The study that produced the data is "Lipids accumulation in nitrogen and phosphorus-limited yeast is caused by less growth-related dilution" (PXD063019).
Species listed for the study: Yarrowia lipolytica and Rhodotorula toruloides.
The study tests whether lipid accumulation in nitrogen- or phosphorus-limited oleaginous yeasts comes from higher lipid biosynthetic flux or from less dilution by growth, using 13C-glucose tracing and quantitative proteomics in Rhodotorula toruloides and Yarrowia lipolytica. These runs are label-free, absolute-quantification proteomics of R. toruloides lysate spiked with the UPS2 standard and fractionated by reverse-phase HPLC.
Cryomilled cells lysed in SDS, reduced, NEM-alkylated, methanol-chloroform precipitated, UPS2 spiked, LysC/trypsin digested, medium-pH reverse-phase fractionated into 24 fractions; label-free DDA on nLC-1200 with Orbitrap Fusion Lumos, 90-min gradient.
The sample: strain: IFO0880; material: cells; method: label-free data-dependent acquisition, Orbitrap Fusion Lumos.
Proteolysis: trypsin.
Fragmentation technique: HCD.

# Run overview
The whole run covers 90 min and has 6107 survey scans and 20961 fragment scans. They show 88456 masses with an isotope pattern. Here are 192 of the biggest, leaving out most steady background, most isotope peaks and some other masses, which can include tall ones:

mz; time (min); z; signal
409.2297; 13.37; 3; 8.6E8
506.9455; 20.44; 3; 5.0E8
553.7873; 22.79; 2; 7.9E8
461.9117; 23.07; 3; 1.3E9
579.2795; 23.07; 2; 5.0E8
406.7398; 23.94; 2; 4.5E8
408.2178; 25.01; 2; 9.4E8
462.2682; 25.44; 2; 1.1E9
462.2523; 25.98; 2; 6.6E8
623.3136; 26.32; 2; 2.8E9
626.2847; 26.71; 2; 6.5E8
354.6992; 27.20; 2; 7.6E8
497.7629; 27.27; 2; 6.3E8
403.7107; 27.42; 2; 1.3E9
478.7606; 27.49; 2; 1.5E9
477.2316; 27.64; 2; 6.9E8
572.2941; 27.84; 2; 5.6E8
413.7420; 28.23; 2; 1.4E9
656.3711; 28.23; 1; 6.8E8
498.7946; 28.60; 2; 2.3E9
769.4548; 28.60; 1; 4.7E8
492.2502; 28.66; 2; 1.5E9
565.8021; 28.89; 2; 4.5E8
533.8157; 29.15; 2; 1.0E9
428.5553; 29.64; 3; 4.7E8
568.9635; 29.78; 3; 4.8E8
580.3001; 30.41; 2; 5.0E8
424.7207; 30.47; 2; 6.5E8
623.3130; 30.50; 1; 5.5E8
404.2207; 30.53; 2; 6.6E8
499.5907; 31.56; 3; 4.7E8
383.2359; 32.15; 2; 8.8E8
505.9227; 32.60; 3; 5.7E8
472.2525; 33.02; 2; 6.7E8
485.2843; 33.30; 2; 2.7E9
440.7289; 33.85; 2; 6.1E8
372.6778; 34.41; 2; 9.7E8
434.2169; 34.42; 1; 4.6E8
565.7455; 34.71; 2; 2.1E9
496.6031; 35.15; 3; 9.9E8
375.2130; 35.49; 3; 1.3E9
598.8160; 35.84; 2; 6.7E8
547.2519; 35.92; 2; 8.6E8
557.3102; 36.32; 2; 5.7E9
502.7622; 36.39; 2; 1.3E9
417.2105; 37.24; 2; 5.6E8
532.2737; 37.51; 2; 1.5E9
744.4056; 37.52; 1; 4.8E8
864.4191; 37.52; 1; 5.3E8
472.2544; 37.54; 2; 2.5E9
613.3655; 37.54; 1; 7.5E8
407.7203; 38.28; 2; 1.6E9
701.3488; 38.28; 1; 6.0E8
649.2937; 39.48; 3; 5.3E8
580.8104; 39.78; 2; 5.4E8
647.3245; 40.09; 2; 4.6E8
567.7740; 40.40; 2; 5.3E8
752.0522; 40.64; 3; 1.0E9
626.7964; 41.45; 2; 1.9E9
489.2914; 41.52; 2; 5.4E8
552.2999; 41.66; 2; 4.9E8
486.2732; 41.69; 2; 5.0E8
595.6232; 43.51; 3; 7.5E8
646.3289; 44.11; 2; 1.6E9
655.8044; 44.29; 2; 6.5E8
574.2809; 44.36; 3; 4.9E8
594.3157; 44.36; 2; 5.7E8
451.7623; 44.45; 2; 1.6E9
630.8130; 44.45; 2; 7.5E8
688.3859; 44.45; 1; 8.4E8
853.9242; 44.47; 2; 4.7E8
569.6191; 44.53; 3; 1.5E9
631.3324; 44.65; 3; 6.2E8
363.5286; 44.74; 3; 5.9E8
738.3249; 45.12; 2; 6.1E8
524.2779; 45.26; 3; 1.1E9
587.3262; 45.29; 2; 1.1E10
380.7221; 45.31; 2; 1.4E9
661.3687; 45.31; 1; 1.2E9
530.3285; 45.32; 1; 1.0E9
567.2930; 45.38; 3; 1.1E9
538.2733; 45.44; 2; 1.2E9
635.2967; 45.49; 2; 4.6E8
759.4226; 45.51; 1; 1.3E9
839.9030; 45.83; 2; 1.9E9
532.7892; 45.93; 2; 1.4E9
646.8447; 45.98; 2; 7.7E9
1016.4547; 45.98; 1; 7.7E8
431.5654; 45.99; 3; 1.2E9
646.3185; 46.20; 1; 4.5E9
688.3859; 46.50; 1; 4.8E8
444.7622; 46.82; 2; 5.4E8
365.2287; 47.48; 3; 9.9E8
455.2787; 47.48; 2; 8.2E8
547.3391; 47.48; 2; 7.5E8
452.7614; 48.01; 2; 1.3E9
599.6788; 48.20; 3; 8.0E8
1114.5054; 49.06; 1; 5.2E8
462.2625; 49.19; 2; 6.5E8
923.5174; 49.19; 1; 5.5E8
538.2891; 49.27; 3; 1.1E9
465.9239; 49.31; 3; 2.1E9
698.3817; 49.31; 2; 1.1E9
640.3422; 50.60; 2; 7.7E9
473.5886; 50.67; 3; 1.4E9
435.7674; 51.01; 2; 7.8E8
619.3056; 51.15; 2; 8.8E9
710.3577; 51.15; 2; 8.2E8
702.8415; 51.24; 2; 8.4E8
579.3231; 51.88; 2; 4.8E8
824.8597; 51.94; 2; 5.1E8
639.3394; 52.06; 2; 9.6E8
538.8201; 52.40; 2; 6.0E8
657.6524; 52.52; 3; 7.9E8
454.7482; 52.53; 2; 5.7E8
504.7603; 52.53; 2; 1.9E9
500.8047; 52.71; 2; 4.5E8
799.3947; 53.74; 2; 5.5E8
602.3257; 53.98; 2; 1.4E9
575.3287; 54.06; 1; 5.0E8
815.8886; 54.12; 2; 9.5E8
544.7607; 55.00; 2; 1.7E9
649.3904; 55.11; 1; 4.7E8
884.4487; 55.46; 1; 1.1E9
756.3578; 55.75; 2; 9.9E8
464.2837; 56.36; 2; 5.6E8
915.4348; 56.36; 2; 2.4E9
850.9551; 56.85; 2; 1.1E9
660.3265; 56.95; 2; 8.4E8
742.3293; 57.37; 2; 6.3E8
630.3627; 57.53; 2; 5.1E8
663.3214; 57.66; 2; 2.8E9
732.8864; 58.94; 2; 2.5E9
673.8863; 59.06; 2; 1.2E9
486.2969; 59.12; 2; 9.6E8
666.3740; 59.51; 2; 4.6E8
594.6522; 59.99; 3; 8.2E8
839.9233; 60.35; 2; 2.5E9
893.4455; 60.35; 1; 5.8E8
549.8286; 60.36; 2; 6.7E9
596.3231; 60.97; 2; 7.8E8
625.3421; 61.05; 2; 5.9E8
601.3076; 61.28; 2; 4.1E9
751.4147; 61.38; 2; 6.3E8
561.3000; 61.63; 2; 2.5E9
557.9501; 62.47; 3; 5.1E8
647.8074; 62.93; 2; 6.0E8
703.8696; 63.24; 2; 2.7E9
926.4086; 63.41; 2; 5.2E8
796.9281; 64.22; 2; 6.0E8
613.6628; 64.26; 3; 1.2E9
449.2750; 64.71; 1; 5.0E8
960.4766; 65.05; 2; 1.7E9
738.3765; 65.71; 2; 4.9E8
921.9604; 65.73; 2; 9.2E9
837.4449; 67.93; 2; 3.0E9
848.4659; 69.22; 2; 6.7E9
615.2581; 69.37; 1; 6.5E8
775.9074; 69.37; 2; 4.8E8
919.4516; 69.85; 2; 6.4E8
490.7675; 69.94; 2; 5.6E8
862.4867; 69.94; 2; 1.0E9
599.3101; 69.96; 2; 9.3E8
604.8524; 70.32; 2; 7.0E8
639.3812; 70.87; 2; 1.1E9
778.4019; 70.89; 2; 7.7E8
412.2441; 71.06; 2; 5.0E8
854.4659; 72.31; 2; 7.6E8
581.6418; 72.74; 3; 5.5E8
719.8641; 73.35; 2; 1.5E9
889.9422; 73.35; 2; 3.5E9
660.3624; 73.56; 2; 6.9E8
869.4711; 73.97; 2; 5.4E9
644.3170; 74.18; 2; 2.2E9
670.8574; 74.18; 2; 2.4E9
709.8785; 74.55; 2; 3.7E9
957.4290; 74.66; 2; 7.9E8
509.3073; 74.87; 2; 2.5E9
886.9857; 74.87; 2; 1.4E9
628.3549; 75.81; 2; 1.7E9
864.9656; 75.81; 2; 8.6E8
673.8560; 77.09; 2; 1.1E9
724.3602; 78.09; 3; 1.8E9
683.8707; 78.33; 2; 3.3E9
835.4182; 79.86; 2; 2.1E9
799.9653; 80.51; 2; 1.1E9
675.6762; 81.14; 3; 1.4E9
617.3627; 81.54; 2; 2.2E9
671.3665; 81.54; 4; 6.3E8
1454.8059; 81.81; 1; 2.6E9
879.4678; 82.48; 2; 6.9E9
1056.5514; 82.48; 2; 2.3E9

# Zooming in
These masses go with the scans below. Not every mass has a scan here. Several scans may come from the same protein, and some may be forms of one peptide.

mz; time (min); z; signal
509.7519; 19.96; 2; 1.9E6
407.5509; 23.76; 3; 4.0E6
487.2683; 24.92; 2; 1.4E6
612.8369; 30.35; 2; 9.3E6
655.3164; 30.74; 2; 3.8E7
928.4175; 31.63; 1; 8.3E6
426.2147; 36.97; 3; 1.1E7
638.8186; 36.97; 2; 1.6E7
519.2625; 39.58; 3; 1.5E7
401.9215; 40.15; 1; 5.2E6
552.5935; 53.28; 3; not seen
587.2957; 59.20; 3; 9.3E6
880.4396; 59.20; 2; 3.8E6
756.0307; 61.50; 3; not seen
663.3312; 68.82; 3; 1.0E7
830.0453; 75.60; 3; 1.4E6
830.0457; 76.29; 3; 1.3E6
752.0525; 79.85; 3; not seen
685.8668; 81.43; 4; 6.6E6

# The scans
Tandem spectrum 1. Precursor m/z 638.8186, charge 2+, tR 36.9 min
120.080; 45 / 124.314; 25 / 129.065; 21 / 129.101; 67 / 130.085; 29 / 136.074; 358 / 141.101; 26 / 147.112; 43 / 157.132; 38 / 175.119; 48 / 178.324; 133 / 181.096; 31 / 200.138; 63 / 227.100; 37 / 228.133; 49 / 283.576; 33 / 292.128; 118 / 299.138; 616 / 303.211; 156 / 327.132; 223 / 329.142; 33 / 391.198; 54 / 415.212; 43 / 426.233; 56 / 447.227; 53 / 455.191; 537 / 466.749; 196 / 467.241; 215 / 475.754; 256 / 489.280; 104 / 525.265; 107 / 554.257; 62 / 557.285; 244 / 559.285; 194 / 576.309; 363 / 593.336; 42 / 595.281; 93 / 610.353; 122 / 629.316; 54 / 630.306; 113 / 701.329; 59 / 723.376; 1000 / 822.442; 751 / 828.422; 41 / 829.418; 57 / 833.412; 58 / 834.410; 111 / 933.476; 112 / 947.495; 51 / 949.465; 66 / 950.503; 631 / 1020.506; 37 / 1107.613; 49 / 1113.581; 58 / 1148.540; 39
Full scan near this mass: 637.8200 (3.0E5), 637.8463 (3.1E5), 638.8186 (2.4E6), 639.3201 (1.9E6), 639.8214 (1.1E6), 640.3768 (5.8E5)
Call: YYQVFSADRK, probability 99%
From: Nuclear transport factor 2 (FGENESH: predicted gene_7.145, A0A061B070)
Labelled peaks: 147.112 y_1, 303.211 y_2, 489.280 y_4, 576.309 y_5, 723.376 y_6, 822.442 y_7, 950.503 y_8, 475.754 y_8^2+, 557.285 y_9^2+, 327.132 b_2, 455.191 b_3, 554.257 b_4, 701.329 b_5, 129.101 y_1-H2O, 130.085 y_1-NH3, 559.285 y_5-NH3, 933.476 y_8-NH3, 466.749 y_8-H2O^2+, 467.241 y_8-NH3^2+, 299.138 a_2, 630.306 precursor-NH3^2+, 200.138 internal QV-CO, 228.133 internal QV, 292.128 internal YQ, 391.198 internal YQV, 120.080 F immonium, 136.074 Y immonium

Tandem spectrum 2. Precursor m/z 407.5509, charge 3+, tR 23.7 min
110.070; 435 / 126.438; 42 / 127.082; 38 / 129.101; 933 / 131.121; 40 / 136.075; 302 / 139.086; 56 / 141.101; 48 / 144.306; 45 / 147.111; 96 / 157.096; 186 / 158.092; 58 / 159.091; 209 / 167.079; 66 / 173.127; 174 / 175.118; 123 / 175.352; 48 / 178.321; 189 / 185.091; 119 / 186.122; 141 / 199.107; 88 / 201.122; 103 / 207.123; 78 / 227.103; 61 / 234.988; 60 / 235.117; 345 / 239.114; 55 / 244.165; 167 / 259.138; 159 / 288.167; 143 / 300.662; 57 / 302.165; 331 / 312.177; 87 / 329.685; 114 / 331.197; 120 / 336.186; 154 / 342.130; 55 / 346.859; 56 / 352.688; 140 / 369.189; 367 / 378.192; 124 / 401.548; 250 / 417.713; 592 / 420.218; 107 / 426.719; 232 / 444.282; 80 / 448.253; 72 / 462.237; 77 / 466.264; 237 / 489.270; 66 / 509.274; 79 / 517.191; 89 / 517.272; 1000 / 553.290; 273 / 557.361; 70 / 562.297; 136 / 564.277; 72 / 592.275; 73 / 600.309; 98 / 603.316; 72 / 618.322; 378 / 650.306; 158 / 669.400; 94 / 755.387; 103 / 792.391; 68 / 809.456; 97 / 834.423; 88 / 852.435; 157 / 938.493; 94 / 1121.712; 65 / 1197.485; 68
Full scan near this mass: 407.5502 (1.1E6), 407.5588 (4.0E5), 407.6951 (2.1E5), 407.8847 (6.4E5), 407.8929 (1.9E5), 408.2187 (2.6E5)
Call: PSLAPHTPTGSR, probability 99%
From: GAR domain-containing protein (AAT19DRAFT_11241, A0A2S9ZXL4)
Labelled peaks: 175.118 y_1, 420.218 y_4, 517.272 y_5, 259.138 y_5^2+, 618.322 y_6, 378.192 y_7^2+, 852.435 y_8, 426.719 y_8^2+, 462.237 y_9^2+, 562.297 y_11^2+, 185.091 b_2, 466.264 b_5, 603.316 b_6, 302.165 b_6^2+, 352.688 b_7^2+, 158.092 y_1-NH3, 600.309 y_6-H2O, 300.662 y_6-H2O^2+, 369.189 y_7-H2O^2+, 834.423 y_8-H2O, 417.713 y_8-H2O^2+, 553.290 y_11-H2O^2+, 167.079 b_2-H2O, 448.253 b_5-H2O, 157.096 a_2, 401.548 precursor-H2O^3+, 173.127 internal SL-CO, 199.107 internal TP, 201.122 internal SL, 207.123 internal PH-CO, 235.117 internal PH, 239.114 internal HT, 110.070 H immonium

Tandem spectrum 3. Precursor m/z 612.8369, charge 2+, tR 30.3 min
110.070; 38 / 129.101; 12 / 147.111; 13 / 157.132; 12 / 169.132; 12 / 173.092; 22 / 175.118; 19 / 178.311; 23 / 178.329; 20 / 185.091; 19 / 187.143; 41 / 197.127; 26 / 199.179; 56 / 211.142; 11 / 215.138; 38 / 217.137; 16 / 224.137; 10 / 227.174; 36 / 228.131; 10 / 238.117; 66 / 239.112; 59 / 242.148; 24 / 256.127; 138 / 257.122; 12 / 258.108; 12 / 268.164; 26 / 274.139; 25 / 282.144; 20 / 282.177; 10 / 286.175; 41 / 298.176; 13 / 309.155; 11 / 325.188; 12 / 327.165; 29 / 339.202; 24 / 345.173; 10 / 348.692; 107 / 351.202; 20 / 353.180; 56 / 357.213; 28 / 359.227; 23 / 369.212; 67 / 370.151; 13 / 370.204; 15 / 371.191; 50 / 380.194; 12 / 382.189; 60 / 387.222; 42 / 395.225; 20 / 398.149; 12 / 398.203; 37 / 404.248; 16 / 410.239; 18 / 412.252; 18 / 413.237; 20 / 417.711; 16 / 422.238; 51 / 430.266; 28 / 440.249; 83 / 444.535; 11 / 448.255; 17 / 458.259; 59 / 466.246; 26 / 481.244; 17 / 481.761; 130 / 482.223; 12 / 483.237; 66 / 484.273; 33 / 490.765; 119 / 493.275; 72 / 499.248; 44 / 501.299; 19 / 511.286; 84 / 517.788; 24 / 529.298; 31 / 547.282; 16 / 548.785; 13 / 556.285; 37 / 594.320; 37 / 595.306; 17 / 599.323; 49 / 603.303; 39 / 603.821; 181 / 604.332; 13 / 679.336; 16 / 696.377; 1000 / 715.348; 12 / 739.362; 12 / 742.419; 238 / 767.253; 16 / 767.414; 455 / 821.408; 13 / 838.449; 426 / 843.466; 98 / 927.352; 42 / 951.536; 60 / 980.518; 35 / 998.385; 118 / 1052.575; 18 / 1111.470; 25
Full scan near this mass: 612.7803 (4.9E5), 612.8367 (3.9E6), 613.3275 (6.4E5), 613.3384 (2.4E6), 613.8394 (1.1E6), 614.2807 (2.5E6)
Call: ATTLAAPPQAQR, probability 99%
From: BY PROTMAP: gi|647395577|emb|CDR37101.1| RHTO0S02e10792g1_1 [Rhodosporidium toruloides] (FGENESH: predicted gene_1.112, A0A0K3CAT2)
Labelled peaks: 175.118 y_1, 599.323 y_5, 696.377 y_6, 348.692 y_6^2+, 767.414 y_7, 838.449 y_8, 951.536 y_9, 1052.575 y_10, 173.092 b_2, 274.139 b_3, 387.222 b_4, 458.259 b_5, 529.298 b_6, 517.788 y_10-H2O^2+, 256.127 b_3-H2O, 369.212 b_4-H2O, 440.249 b_5-H2O, 511.286 b_6-H2O, 359.227 a_4, 430.266 a_5, 501.299 a_6, 187.143 internal TL-CO, 197.127 internal TL-H2O, 215.138 internal TL, 268.164 internal TLA-H2O, 286.175 internal TLA, 357.213 internal TLAA

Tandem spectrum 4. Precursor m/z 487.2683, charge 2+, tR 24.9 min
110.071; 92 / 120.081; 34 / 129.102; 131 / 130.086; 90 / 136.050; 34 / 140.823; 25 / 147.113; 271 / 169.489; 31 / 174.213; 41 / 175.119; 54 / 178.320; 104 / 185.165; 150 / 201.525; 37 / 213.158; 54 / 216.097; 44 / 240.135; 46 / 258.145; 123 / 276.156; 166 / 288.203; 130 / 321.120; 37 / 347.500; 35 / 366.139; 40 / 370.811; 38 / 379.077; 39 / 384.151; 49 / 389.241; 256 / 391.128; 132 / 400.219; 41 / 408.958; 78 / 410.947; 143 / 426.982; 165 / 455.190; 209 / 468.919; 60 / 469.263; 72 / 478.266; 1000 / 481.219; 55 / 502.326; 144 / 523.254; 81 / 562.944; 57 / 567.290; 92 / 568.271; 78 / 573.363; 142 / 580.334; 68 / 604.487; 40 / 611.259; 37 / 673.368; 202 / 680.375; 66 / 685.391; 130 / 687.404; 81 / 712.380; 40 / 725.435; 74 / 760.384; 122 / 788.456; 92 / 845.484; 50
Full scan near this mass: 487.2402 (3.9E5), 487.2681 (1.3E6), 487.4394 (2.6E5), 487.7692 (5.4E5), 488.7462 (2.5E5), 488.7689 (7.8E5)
Call: QGTNAIIEK, probability 99%
From: Nuclear transport factor 2 (FGENESH: predicted gene_7.145, A0A061B070)
Labelled peaks: 147.113 y_1, 276.156 y_2, 389.241 y_3, 502.326 y_4, 573.363 y_5, 687.404 y_6, 788.456 y_7, 845.484 y_8, 129.102 y_1-H2O, 130.086 y_1-NH3, 258.145 y_2-H2O, 384.151 b_4-NH3, 455.190 b_5-NH3, 567.290 b_6-H2O, 568.271 b_6-NH3, 680.375 b_7-H2O, 478.266 precursor-H2O^2+, 216.097 internal TN, 400.219 internal TNAI

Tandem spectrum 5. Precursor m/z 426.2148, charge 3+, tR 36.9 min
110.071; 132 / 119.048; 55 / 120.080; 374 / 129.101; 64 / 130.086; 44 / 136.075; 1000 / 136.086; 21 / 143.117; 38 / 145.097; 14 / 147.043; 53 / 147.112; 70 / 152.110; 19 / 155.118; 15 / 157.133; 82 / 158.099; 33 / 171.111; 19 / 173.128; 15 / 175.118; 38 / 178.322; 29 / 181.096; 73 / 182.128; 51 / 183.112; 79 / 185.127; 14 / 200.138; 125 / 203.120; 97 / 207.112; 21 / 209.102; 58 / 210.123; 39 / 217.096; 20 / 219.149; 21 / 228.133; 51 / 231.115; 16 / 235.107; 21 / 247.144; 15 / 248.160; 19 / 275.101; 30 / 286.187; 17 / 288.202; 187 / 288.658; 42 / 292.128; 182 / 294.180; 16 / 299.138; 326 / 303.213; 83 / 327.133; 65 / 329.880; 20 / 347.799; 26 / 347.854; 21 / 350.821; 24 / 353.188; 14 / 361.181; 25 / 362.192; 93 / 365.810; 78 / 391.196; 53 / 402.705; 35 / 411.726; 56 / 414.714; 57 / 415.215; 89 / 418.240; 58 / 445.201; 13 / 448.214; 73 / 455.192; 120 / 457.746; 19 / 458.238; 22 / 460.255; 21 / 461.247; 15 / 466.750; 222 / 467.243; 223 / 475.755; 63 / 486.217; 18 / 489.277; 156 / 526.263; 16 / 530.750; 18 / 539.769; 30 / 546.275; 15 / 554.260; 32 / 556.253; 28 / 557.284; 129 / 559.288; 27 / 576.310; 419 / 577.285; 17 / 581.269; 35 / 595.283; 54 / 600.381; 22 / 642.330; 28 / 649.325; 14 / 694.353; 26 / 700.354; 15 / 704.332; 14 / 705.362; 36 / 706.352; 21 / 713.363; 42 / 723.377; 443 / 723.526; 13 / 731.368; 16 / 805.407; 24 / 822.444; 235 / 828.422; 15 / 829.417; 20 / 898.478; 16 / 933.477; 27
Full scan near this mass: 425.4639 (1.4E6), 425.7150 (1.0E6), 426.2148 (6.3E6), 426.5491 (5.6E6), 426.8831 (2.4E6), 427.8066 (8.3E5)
Same neutral mass as scan 1, in a different charge state and at about the same time. The peaks in common include that scan's y_1, y_2, y_4, y_5, y_6, y_7, y_8^2+ and y_9^2+.
Call: YYQVFSADRK, probability 99%
From: Nuclear transport factor 2 (FGENESH: predicted gene_7.145, A0A061B070)
Labelled peaks: 147.112 y_1, 303.213 y_2, 152.110 y_2^2+, 418.240 y_3, 489.277 y_4, 576.310 y_5, 288.658 y_5^2+, 723.377 y_6, 362.192 y_6^2+, 822.444 y_7, 411.726 y_7^2+, 475.755 y_8^2+, 557.284 y_9^2+, 327.133 b_2, 455.192 b_3, 554.260 b_4, 129.101 y_1-H2O, 130.086 y_1-NH3, 286.187 y_2-NH3, 559.288 y_5-NH3, 705.362 y_6-H2O, 706.352 y_6-NH3, 353.188 y_6-H2O^2+, 933.477 y_8-NH3, 466.750 y_8-H2O^2+, 467.243 y_8-NH3^2+, 299.138 a_2, 526.263 a_4, 200.138 internal QV-CO, 207.112 internal FS-CO, 217.096 internal FS-H2O, 219.149 internal VF-CO, 228.133 internal QV, 235.107 internal FS, 247.144 internal VF, 292.128 internal YQ, 391.196 internal YQV, 120.080 F immonium, 136.075 Y immonium

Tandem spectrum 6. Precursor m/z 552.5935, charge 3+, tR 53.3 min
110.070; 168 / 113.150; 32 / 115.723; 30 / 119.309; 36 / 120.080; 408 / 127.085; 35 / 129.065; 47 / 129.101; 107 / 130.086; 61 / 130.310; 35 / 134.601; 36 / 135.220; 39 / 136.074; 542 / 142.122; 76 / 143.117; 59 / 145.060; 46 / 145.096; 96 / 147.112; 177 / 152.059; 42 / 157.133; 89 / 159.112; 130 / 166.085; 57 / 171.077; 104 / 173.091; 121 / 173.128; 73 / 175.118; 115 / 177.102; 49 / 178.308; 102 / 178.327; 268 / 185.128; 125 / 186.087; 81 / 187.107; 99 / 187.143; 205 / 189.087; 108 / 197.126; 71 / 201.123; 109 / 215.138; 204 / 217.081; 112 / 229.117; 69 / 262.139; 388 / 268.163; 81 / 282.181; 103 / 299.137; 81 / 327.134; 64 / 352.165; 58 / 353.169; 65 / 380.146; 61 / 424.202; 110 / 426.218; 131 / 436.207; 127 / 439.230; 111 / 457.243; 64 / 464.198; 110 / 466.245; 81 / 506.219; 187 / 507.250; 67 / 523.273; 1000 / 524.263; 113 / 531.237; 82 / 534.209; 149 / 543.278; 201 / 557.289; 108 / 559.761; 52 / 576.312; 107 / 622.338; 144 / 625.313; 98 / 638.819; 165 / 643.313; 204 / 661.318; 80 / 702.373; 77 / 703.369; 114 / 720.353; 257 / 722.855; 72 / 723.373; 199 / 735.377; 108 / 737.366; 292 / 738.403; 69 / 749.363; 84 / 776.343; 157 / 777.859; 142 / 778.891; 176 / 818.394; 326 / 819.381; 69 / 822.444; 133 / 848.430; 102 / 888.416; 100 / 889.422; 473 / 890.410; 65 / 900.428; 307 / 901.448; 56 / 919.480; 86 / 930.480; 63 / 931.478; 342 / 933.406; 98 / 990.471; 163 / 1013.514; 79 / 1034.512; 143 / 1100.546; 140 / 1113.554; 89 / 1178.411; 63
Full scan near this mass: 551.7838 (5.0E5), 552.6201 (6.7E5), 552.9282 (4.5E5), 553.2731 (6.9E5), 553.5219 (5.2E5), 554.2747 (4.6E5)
Relative to scan 1, this peptide measures about 379.14 Da heavier. Recurring here: that scan's y_1, y_5, y_6, y_7 and y_9^2+. Moved by the same mass: that scan's b_4 to 933.406 (b_7 here).
Call: TDYYYQVFSADRK, probability 98%
From: Nuclear transport factor 2 (FGENESH: predicted gene_7.145, A0A061B070)
Labelled peaks: 147.112 y_1, 576.312 y_5, 723.373 y_6, 822.444 y_7, 1113.554 y_9, 557.289 y_9^2+, 638.819 y_10^2+, 426.218 y_10^3+, 720.353 y_11^2+, 777.859 y_12^2+, 217.081 b_2, 380.146 b_3, 933.406 b_7, 129.101 y_1-H2O, 130.086 y_1-NH3, 189.087 a_2, 120.080 F immonium, 136.074 Y immonium

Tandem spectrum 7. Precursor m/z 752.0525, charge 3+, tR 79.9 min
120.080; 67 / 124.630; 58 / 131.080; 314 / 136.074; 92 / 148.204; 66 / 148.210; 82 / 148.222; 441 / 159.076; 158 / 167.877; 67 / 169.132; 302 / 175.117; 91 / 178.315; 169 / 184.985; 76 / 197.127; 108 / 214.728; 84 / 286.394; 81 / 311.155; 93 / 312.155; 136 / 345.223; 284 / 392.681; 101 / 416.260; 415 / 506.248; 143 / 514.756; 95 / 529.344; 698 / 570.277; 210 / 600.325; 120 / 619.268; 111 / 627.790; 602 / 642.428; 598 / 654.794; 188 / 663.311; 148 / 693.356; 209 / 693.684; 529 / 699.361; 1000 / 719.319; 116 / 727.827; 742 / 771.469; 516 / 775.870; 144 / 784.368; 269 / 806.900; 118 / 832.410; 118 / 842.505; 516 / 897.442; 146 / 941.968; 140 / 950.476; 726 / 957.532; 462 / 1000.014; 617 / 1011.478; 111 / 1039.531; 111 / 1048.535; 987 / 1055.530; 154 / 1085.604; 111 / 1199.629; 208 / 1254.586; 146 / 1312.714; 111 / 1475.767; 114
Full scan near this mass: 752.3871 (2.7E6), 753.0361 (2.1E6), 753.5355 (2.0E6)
Call: SAPVDATHYLNQDAEILAGLR, probability 99%
From: FGENESH: predicted gene_7.313 protein (FGENESH: predicted gene_7.313, A0A0K3CHG7)
Labelled peaks: 175.117 y_1, 345.223 y_3, 416.260 y_4, 529.344 y_5, 642.428 y_6, 771.469 y_7, 842.505 y_8, 957.532 y_9, 1199.629 y_11, 600.325 y_11^2+, 1312.714 y_12, 1475.767 y_13, 950.476 y_17^2+, 1000.014 y_18^2+, 1048.535 y_19^2+, 699.361 y_19^3+, 159.076 b_2, 941.968 y_17-NH3^2+, 1039.531 y_19-H2O^2+, 131.080 a_2, 169.132 internal PV-CO, 197.127 internal PV, 312.155 internal PVD, 136.074 Y immonium

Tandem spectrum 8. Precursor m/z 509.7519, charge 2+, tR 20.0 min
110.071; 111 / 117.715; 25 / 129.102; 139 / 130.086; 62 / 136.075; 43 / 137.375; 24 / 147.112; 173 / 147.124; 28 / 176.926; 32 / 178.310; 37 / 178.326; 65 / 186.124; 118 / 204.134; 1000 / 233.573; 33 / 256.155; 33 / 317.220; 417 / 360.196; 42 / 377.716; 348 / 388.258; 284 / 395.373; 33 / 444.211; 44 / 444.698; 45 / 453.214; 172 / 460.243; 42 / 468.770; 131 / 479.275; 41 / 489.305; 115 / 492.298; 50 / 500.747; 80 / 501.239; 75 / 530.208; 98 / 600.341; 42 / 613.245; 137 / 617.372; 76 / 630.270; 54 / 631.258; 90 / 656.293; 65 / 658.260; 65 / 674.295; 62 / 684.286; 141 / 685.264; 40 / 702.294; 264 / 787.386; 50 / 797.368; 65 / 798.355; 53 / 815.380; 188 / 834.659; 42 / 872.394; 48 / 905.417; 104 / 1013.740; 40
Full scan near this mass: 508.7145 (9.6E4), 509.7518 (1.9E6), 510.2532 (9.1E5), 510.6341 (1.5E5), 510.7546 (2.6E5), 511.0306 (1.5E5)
Call: LC[+47.9847]HQTALGK, probability 90%
From: tRNA-dihydrouridine(47) synthase [NAD(P)(+)] (RHTO0S_20e02168g, A0A061BLI0)
Labelled peaks: 147.112 y_1, 204.134 y_2, 317.220 y_3, 388.258 y_4, 489.305 y_5, 617.372 y_6, 377.716 y_7^2+, 905.417 y_8, 453.214 y_8^2+, 530.208 b_4, 631.258 b_5, 702.294 b_6, 815.380 b_7, 872.394 b_8, 129.102 y_1-H2O, 130.086 y_1-NH3, 186.124 y_2-H2O, 600.341 y_6-NH3, 444.211 y_8-H2O^2+, 444.698 y_8-NH3^2+, 613.245 b_5-H2O, 684.286 b_6-H2O, 685.264 b_6-NH3, 797.368 b_7-H2O, 798.355 b_7-NH3, 674.295 a_6, 787.386 a_7, 500.747 precursor-H2O^2+, 501.239 precursor-NH3^2+, 110.071 H immonium

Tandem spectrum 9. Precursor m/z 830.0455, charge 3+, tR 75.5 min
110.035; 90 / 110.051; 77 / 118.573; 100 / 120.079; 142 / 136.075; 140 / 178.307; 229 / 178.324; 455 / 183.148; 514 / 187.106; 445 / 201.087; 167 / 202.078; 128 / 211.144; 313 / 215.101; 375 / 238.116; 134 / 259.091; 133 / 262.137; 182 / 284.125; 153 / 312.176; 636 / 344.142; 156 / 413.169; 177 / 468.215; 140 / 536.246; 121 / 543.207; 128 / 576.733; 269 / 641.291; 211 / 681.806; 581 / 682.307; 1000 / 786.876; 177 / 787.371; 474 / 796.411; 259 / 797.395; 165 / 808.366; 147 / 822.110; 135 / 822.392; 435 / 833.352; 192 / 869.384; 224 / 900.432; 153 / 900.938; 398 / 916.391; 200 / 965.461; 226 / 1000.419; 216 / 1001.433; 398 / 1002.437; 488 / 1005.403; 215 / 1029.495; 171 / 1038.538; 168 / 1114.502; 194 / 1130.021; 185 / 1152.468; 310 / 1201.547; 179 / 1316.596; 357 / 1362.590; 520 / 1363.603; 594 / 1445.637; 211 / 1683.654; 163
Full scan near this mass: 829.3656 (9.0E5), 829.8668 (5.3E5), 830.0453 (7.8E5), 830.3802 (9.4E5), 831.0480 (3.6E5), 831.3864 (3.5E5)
Call: ETAEEEGVAPIPIFGN[+0.9840]GDAYDHR, probability 85%
From: tRNA-dihydrouridine(47) synthase [NAD(P)(+)] (RHTO0S_20e02168g, A0A061BLI0)
Labelled peaks: 312.176 y_2, 833.352 y_7, 1005.403 y_9, 1152.468 y_10, 576.733 y_10^2+, 1362.590 y_12, 681.806 y_12^2+, 786.876 y_14^2+, 822.392 y_15^2+, 900.432 y_17^2+, 1029.495 y_19^2+, 916.391 b_9, 284.125 b_3-H2O, 413.169 b_4-H2O, 120.079 F immonium, 136.075 Y immonium, 1363.603 y_12 isotope

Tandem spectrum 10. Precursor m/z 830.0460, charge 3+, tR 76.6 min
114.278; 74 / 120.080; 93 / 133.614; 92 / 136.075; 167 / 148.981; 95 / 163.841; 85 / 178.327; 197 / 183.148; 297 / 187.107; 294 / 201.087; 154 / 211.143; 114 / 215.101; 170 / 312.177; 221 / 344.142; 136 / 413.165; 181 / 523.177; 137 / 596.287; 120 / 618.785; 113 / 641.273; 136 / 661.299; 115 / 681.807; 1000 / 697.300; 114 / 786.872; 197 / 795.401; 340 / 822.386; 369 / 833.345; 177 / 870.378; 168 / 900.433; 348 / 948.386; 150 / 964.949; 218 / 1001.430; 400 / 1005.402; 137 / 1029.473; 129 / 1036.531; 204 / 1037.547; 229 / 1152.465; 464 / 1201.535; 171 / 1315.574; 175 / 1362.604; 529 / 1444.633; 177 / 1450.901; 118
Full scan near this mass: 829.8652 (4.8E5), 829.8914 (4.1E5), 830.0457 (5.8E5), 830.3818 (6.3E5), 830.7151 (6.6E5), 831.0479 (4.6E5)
Same precursor as scan 9. The peaks in common include scan 9's y_9, y_10, y_12, y_12^2+, y_14^2+, y_15^2+, y_17^2+ and y_19^2+.
Call: ETAEEEGVAPIPIFGN[+0.9840]GDAYDHR, probability 98%
From: tRNA-dihydrouridine(47) synthase [NAD(P)(+)] (RHTO0S_20e02168g, A0A061BLI0)
Labelled peaks: 312.177 y_2, 661.299 y_5, 833.345 y_7, 948.386 y_8, 1005.402 y_9, 1152.465 y_10, 1362.604 y_12, 681.807 y_12^2+, 786.872 y_14^2+, 822.386 y_15^2+, 900.433 y_17^2+, 964.949 y_18^2+, 1029.473 y_19^2+, 413.165 b_4-H2O, 183.148 internal PI-CO, 201.087 internal AE, 211.143 internal PI, 120.080 F immonium, 136.075 Y immonium

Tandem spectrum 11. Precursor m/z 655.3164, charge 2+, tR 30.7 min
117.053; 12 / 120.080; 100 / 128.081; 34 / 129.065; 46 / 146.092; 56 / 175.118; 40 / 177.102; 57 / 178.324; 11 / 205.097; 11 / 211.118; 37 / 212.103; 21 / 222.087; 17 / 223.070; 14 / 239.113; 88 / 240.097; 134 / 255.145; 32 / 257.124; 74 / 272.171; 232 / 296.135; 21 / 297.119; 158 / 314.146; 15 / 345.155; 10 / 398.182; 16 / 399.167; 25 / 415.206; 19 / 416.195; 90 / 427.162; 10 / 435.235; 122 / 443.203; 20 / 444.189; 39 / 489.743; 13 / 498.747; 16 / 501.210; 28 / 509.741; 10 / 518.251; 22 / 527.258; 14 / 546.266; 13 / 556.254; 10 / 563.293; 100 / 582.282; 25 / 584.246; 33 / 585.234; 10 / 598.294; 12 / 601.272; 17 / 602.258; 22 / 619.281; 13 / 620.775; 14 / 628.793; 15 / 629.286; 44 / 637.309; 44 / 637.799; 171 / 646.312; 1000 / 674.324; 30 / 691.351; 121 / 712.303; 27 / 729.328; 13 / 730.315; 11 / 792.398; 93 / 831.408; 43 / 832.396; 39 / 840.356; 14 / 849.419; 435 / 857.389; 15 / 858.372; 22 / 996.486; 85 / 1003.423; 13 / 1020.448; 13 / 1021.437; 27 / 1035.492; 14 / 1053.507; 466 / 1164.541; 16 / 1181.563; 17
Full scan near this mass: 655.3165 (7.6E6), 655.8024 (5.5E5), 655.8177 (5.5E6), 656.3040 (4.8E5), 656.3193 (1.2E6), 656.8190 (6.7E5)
Call: QQGFGTQQYPR, probability 99%
From: Sugar phosphate phosphatase (FGENESH: predicted gene_13.192, A0A0K3CTE6)
Labelled peaks: 175.118 y_1, 272.171 y_2, 435.235 y_3, 563.293 y_4, 691.351 y_5, 792.398 y_6, 849.419 y_7, 996.486 y_8, 498.747 y_8^2+, 1053.507 y_9, 527.258 y_9^2+, 1181.563 y_10, 257.124 b_2, 314.146 b_3, 619.281 b_6, 255.145 y_2-NH3, 546.266 y_4-NH3, 674.324 y_5-NH3, 831.408 y_7-H2O, 832.396 y_7-NH3, 489.743 y_8-H2O^2+, 1035.492 y_9-H2O, 518.251 y_9-H2O^2+, 1164.541 y_10-NH3, 582.282 y_10-H2O^2+, 239.113 b_2-H2O, 240.097 b_2-NH3, 296.135 b_3-H2O, 297.119 b_3-NH3, 443.203 b_4-H2O, 444.189 b_4-NH3, 501.210 b_5-NH3, 601.272 b_6-H2O, 602.258 b_6-NH3, 729.328 b_7-H2O, 730.315 b_7-NH3, 857.389 b_8-H2O, 858.372 b_8-NH3, 1020.448 b_9-H2O, 1021.437 b_9-NH3, 646.312 precursor-H2O^2+, 177.102 internal GF-CO, 205.097 internal GF, 120.080 F immonium

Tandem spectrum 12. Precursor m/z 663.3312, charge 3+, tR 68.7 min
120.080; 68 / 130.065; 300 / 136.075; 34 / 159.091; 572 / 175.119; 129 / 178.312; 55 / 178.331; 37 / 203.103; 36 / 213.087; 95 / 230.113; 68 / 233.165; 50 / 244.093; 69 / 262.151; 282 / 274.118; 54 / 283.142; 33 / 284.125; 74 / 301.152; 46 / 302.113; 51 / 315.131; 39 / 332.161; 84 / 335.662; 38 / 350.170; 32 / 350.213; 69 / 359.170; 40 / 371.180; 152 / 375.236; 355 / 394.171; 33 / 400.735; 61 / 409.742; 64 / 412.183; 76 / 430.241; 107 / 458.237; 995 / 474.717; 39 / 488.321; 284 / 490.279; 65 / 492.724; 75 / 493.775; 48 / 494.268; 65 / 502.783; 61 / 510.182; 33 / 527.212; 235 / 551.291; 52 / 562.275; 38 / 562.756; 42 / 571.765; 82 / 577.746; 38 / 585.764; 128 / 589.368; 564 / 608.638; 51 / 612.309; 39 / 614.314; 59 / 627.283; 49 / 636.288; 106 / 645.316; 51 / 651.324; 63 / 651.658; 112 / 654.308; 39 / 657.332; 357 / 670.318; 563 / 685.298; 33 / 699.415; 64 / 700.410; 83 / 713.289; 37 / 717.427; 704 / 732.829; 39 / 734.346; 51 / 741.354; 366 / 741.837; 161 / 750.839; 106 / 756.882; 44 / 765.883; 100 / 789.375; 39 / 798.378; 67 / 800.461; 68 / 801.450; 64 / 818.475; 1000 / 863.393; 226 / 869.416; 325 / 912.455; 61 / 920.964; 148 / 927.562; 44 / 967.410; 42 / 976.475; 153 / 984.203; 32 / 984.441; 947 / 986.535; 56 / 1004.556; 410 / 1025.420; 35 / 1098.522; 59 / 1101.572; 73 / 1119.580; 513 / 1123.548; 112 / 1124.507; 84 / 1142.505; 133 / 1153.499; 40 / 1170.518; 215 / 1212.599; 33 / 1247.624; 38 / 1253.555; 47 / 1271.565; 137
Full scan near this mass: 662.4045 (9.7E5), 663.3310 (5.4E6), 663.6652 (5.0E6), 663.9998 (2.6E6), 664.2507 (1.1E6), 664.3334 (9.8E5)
Call: RDSVPDAQDWTQTILSR, probability 99%
From: BY PROTMAP: gi|647395577|emb|CDR37101.1| RHTO0S02e10792g1_1 [Rhodosporidium toruloides] (FGENESH: predicted gene_1.112, A0A0K3CAT2)
Labelled peaks: 175.119 y_1, 262.151 y_2, 375.236 y_3, 488.321 y_4, 589.368 y_5, 717.427 y_6, 818.475 y_7, 409.742 y_7^2+, 1004.556 y_8, 502.783 y_8^2+, 1119.580 y_9, 765.883 y_13^2+, 359.170 b_3, 458.237 b_4, 670.318 b_6, 335.662 b_6^2+, 741.354 b_7, 371.180 b_7^2+, 869.416 b_8, 984.441 b_9, 492.724 b_9^2+, 1170.518 b_10, 585.764 b_10^2+, 1271.565 b_11, 636.288 b_11^2+, 750.839 b_13^2+, 699.415 y_6-H2O, 350.213 y_6-H2O^2+, 800.461 y_7-H2O, 801.450 y_7-NH3, 400.735 y_7-H2O^2+, 493.775 y_8-H2O^2+, 494.268 y_8-NH3^2+, 1101.572 y_9-H2O, 551.291 y_9-H2O^2+, 651.324 y_11-NH3^2+, 756.882 y_13-H2O^2+, 967.410 b_9-NH3, 1153.499 b_10-NH3, 1253.555 b_11-H2O, 627.283 b_11-H2O^2+, 741.837 b_13-H2O^2+, 798.378 b_14-H2O^2+, 430.241 a_4, 657.332 precursor-H2O^3+, 213.087 internal PD, 230.113 internal TQ, 244.093 internal QD, 274.118 internal DW-CO, 284.125 internal PDA, 302.113 internal DW, 315.131 internal DAQ, 412.183 internal PDAQ, 527.212 internal PDAQD, 713.289 internal PDAQDW, 159.091 W immonium

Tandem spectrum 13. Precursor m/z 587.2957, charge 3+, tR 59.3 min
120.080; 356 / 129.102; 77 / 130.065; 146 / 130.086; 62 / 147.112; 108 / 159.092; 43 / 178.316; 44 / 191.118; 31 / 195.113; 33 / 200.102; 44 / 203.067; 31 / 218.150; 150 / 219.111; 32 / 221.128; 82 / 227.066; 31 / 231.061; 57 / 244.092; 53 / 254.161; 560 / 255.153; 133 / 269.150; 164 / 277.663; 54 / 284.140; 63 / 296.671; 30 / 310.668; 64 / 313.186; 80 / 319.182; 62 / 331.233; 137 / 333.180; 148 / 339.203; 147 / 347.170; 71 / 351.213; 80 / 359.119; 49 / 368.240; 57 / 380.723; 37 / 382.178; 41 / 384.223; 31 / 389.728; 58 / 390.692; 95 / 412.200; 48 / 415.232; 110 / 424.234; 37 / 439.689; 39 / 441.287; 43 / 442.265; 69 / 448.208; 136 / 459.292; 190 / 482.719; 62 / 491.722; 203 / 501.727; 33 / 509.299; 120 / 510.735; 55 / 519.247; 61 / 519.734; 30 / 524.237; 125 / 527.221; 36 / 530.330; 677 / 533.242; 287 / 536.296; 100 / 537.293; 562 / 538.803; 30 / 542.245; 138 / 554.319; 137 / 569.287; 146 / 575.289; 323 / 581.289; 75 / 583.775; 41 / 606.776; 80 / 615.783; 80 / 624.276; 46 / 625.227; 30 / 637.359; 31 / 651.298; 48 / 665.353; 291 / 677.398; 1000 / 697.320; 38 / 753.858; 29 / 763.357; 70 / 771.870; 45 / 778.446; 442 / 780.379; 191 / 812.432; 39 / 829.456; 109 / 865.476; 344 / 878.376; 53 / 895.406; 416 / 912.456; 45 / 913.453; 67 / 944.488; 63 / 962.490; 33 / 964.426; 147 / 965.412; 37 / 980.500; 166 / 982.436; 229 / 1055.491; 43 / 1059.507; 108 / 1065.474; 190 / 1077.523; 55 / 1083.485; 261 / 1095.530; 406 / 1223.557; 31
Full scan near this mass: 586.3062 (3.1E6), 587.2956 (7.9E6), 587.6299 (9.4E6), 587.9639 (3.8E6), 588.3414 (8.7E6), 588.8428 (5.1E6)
Call: RPPWQDDSTFAQLAK, probability 99%
From: FGENESH: predicted gene_7.313 protein (FGENESH: predicted gene_7.313, A0A0K3CHG7)
Labelled peaks: 147.112 y_1, 218.150 y_2, 331.233 y_3, 459.292 y_4, 530.330 y_5, 677.398 y_6, 339.203 y_6^2+, 778.446 y_7, 389.728 y_7^2+, 865.476 y_8, 980.500 y_9, 1095.530 y_10, 753.858 y_13^2+, 254.161 b_2, 351.213 b_3, 537.293 b_4, 269.150 b_4^2+, 665.353 b_5, 333.180 b_5^2+, 780.379 b_6, 390.692 b_6^2+, 895.406 b_7, 448.208 b_7^2+, 982.436 b_8, 491.722 b_8^2+, 1083.485 b_9, 542.245 b_9^2+, 615.783 b_10^2+, 651.298 b_11^2+, 771.870 b_13^2+, 129.102 y_1-H2O, 130.086 y_1-NH3, 442.265 y_4-NH3, 380.723 y_7-H2O^2+, 424.234 y_8-H2O^2+, 962.490 y_9-H2O, 1077.523 y_10-H2O, 763.357 b_6-NH3, 382.178 b_6-NH3^2+, 878.376 b_7-NH3, 439.689 b_7-NH3^2+, 964.426 b_8-H2O, 965.412 b_8-NH3, 482.719 b_8-H2O^2+, 1065.474 b_9-H2O, 533.242 b_9-H2O^2+, 606.776 b_10-H2O^2+, 509.299 a_4, 637.359 a_5, 1055.491 a_9, 581.289 precursor-H2O^3+, 191.118 internal FA-CO, 195.113 internal PP, 200.102 internal AQ, 203.067 internal DS, 219.111 internal FA, 231.061 internal DD, 244.092 internal QD, 284.140 internal PW, 313.186 internal AQL, 347.170 internal FAQ, 359.119 internal QDD, 384.223 internal AQLA, 412.200 internal PWQ, 527.221 internal PWQD, 624.276 internal PPWQD, 120.080 F immonium, 159.092 W immonium

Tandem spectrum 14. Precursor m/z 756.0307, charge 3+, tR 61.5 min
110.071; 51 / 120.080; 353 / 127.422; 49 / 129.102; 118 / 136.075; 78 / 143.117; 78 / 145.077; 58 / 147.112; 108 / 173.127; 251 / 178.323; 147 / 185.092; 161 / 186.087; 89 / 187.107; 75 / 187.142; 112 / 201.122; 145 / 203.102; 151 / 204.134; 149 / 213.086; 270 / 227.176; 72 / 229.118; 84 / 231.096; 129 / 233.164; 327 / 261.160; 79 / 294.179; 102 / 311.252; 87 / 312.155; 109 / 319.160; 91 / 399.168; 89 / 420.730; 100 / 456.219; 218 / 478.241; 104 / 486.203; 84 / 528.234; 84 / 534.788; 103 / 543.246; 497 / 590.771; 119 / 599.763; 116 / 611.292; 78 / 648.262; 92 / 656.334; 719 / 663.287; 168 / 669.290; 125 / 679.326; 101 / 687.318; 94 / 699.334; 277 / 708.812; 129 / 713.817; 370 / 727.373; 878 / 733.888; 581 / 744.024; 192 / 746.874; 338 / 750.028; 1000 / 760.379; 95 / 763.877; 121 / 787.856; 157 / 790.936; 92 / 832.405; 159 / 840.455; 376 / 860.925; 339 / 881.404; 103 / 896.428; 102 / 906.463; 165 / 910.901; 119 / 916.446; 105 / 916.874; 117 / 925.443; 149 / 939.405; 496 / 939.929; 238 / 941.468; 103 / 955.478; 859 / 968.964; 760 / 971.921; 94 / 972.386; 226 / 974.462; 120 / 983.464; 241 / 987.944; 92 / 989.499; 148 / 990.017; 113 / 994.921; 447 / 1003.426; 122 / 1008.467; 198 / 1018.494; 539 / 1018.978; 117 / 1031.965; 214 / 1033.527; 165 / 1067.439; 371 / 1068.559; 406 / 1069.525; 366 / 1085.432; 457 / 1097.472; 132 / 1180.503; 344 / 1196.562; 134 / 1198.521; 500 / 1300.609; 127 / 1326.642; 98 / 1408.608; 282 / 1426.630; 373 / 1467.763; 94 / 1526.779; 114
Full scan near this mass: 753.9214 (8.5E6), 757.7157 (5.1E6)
Call: ETVSEGHTDEILDLAISHDGK, probability 99%
From: BY PROTMAP: gi|814543081|emb|CEQ39458.1| SPOSA6832_00967 [Sporidiobolus salmonicolor] (FGENESH: predicted gene_6.392, A0A0K3CCY6)
Labelled peaks: 147.112 y_1, 204.134 y_2, 319.160 y_3, 456.219 y_4, 543.246 y_5, 656.334 y_6, 727.373 y_7, 840.455 y_8, 420.730 y_8^2+, 955.478 y_9, 478.241 y_9^2+, 1068.559 y_10, 534.788 y_10^2+, 1526.779 y_14, 763.877 y_14^2+, 832.405 y_15^2+, 860.925 y_16^2+, 925.443 y_17^2+, 968.964 y_18^2+, 1018.494 y_19^2+, 231.096 b_2, 1085.432 b_10, 1198.521 b_11, 599.763 b_11^2+, 1426.630 b_13, 713.817 b_13^2+, 974.462 b_18^2+, 1031.965 b_19^2+, 129.102 y_1-H2O, 187.107 y_2-NH3, 916.446 y_17-H2O^2+, 213.086 b_2-H2O, 312.155 b_3-H2O, 528.234 b_5-H2O, 1067.439 b_10-H2O, 1180.503 b_11-H2O, 1408.608 b_13-H2O, 203.102 a_2, 750.028 precursor-H2O^3+, 173.127 internal TV-CO, 201.122 internal TV, 227.176 internal IL, 229.118 internal LD, 110.071 H immonium

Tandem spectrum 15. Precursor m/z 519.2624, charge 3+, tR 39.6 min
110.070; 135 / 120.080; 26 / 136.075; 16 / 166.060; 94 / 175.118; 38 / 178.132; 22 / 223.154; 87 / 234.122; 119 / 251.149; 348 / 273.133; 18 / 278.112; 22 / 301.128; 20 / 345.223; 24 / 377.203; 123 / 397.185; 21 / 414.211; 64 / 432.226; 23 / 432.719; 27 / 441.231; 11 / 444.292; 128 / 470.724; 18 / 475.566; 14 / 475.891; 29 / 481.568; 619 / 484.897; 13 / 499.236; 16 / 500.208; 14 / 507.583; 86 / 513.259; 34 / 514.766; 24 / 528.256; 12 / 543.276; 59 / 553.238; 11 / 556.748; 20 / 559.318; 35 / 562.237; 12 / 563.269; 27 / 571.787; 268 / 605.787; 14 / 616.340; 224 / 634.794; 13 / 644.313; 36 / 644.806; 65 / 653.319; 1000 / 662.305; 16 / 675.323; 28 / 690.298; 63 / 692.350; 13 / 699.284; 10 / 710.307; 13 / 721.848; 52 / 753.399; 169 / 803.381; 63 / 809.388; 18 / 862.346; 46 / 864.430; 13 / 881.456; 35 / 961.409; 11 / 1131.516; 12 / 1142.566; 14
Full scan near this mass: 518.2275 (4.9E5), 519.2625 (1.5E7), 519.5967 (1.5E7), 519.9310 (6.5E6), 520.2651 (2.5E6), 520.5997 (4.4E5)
Call: LHYGGFQHGDVGLR, probability 99%
From: Salivary gland secretion 1 (FGENESH: predicted gene_14.135, A0A0K3CM42)
Labelled peaks: 175.118 y_1, 345.223 y_3, 444.292 y_4, 559.318 y_5, 616.340 y_6, 753.399 y_7, 377.203 y_7^2+, 881.456 y_8, 441.231 y_8^2+, 514.766 y_9^2+, 543.276 y_10^2+, 1142.566 y_11, 571.787 y_11^2+, 653.319 y_12^2+, 721.848 y_13^2+, 481.568 y_13^3+, 251.149 b_2, 414.211 b_3, 528.256 b_5, 675.323 b_6, 803.381 b_7, 470.724 b_8^2+, 499.236 b_9^2+, 556.748 b_10^2+, 634.794 b_12^2+, 864.430 y_8-NH3, 432.226 y_8-H2O^2+, 432.719 y_8-NH3^2+, 563.269 y_11-NH3^2+, 644.313 y_12-H2O^2+, 644.806 y_12-NH3^2+, 223.154 a_2, 513.259 precursor-H2O^3+, 273.133 internal HY-CO, 278.112 internal YGG, 301.128 internal HY, 110.070 H immonium, 120.080 F immonium, 136.075 Y immonium

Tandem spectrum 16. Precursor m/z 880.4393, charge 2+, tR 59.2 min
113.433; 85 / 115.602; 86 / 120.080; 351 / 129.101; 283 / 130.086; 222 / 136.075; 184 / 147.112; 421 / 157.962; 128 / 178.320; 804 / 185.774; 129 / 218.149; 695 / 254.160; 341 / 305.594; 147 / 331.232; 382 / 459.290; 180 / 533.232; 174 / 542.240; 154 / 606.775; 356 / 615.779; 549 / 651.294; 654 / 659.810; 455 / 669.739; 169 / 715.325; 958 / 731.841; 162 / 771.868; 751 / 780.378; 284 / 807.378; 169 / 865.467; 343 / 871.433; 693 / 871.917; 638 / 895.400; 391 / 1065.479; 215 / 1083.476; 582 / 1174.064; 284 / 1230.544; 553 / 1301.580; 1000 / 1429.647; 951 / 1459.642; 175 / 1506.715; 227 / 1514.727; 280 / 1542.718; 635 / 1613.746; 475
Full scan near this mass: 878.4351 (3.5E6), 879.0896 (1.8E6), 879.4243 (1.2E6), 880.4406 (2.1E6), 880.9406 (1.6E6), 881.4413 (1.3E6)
Same neutral mass as scan 13, in a different charge state and at about the same time. Recurring here: scan 13's b_10^2+, b_11^2+, b_13^2+, y_1, y_2, y_3, y_4 and y_8.
Call: RPPWQDDSTFAQLAK, probability 99%
From: FGENESH: predicted gene_7.313 protein (FGENESH: predicted gene_7.313, A0A0K3CHG7)
Labelled peaks: 147.112 y_1, 218.149 y_2, 331.232 y_3, 459.290 y_4, 865.467 y_8, 1506.715 y_13, 254.160 b_2, 780.378 b_6, 895.400 b_7, 1083.476 b_9, 542.240 b_9^2+, 1230.544 b_10, 615.779 b_10^2+, 1301.580 b_11, 651.294 b_11^2+, 1429.647 b_12, 715.325 b_12^2+, 1542.718 b_13, 771.868 b_13^2+, 1613.746 b_14, 807.378 b_14^2+, 129.101 y_1-H2O, 130.086 y_1-NH3, 1065.479 b_9-H2O, 533.232 b_9-H2O^2+, 606.775 b_10-H2O^2+, 1514.727 a_13, 871.433 precursor-H2O^2+, 871.917 precursor-NH3^2+, 120.080 F immonium

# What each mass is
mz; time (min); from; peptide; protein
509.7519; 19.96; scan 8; LC[+47.9847]HQTALGK; tRNA-dihydrouridine(47) synthase [NAD(P)(+)] (A0A061BLI0)
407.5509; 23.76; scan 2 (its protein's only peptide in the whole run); PSLAPHTPTGSR; GAR domain-containing protein (A0A2S9ZXL4) (rests on one peptide)
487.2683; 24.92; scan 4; QGTNAIIEK; Nuclear transport factor 2 (A0A061B070)
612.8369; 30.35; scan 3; ATTLAAPPQAQR; BY PROTMAP: gi|647395577|emb|CDR37101.1| RHTO0S02e10792g1_1 [Rhodosporidium toruloides] (A0A0K3CAT2)
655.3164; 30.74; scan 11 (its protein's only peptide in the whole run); QQGFGTQQYPR; Sugar phosphate phosphatase (A0A0K3CTE6) (rests on one peptide)
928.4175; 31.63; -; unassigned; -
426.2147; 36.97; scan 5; YYQVFSADRK; Nuclear transport factor 2 (A0A061B070)
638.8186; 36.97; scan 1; YYQVFSADRK; Nuclear transport factor 2 (A0A061B070)
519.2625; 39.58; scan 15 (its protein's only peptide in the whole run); LHYGGFQHGDVGLR; Salivary gland secretion 1 (A0A0K3CM42) (rests on one peptide)
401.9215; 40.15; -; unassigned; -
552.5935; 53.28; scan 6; TDYYYQVFSADRK; Nuclear transport factor 2 (A0A061B070)
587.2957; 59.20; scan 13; RPPWQDDSTFAQLAK; FGENESH: predicted gene_7.313 protein (A0A0K3CHG7)
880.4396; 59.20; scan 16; RPPWQDDSTFAQLAK; FGENESH: predicted gene_7.313 protein (A0A0K3CHG7)
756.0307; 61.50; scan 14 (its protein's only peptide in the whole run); ETVSEGHTDEILDLAISHDGK; BY PROTMAP: gi|814543081|emb|CEQ39458.1| SPOSA6832_00967 [Sporidiobolus salmonicolor] (A0A0K3CCY6) (rests on one peptide)
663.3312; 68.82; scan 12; RDSVPDAQDWTQTILSR; BY PROTMAP: gi|647395577|emb|CDR37101.1| RHTO0S02e10792g1_1 [Rhodosporidium toruloides] (A0A0K3CAT2)
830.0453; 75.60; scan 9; ETAEEEGVAPIPIFGN[+0.9840]GDAYDHR; tRNA-dihydrouridine(47) synthase [NAD(P)(+)] (A0A061BLI0)
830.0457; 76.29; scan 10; ETAEEEGVAPIPIFGN[+0.9840]GDAYDHR; tRNA-dihydrouridine(47) synthase [NAD(P)(+)] (A0A061BLI0)
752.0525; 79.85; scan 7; SAPVDATHYLNQDAEILAGLR; FGENESH: predicted gene_7.313 protein (A0A0K3CHG7)
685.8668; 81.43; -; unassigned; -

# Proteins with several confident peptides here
- Scans 1, 4, 5 and 6: 3 peptides of Nuclear transport factor 2 (FGENESH: predicted gene_7.145, A0A061B070). These scans cover residues 12-24 and 44-52 of its 124 residues.
- Scans 3 and 12: 2 peptides of BY PROTMAP: gi|647395577|emb|CDR37101.1| RHTO0S02e10792g1_1 [Rhodosporidium toruloides] (FGENESH: predicted gene_1.112, A0A0K3CAT2). These scans cover residues 559-570 and 945-961 of its 1586 residues.
- Scans 7, 13 and 16: 2 peptides of FGENESH: predicted gene_7.313 protein (FGENESH: predicted gene_7.313, A0A0K3CHG7). These scans cover residues 422-436 and 574-594 of its 855 residues.
- Scans 8, 9 and 10: 2 peptides of tRNA-dihydrouridine(47) synthase [NAD(P)(+)] (RHTO0S_20e02168g, A0A061BLI0). These scans cover residues 196-204 and 644-666 of its 819 residues.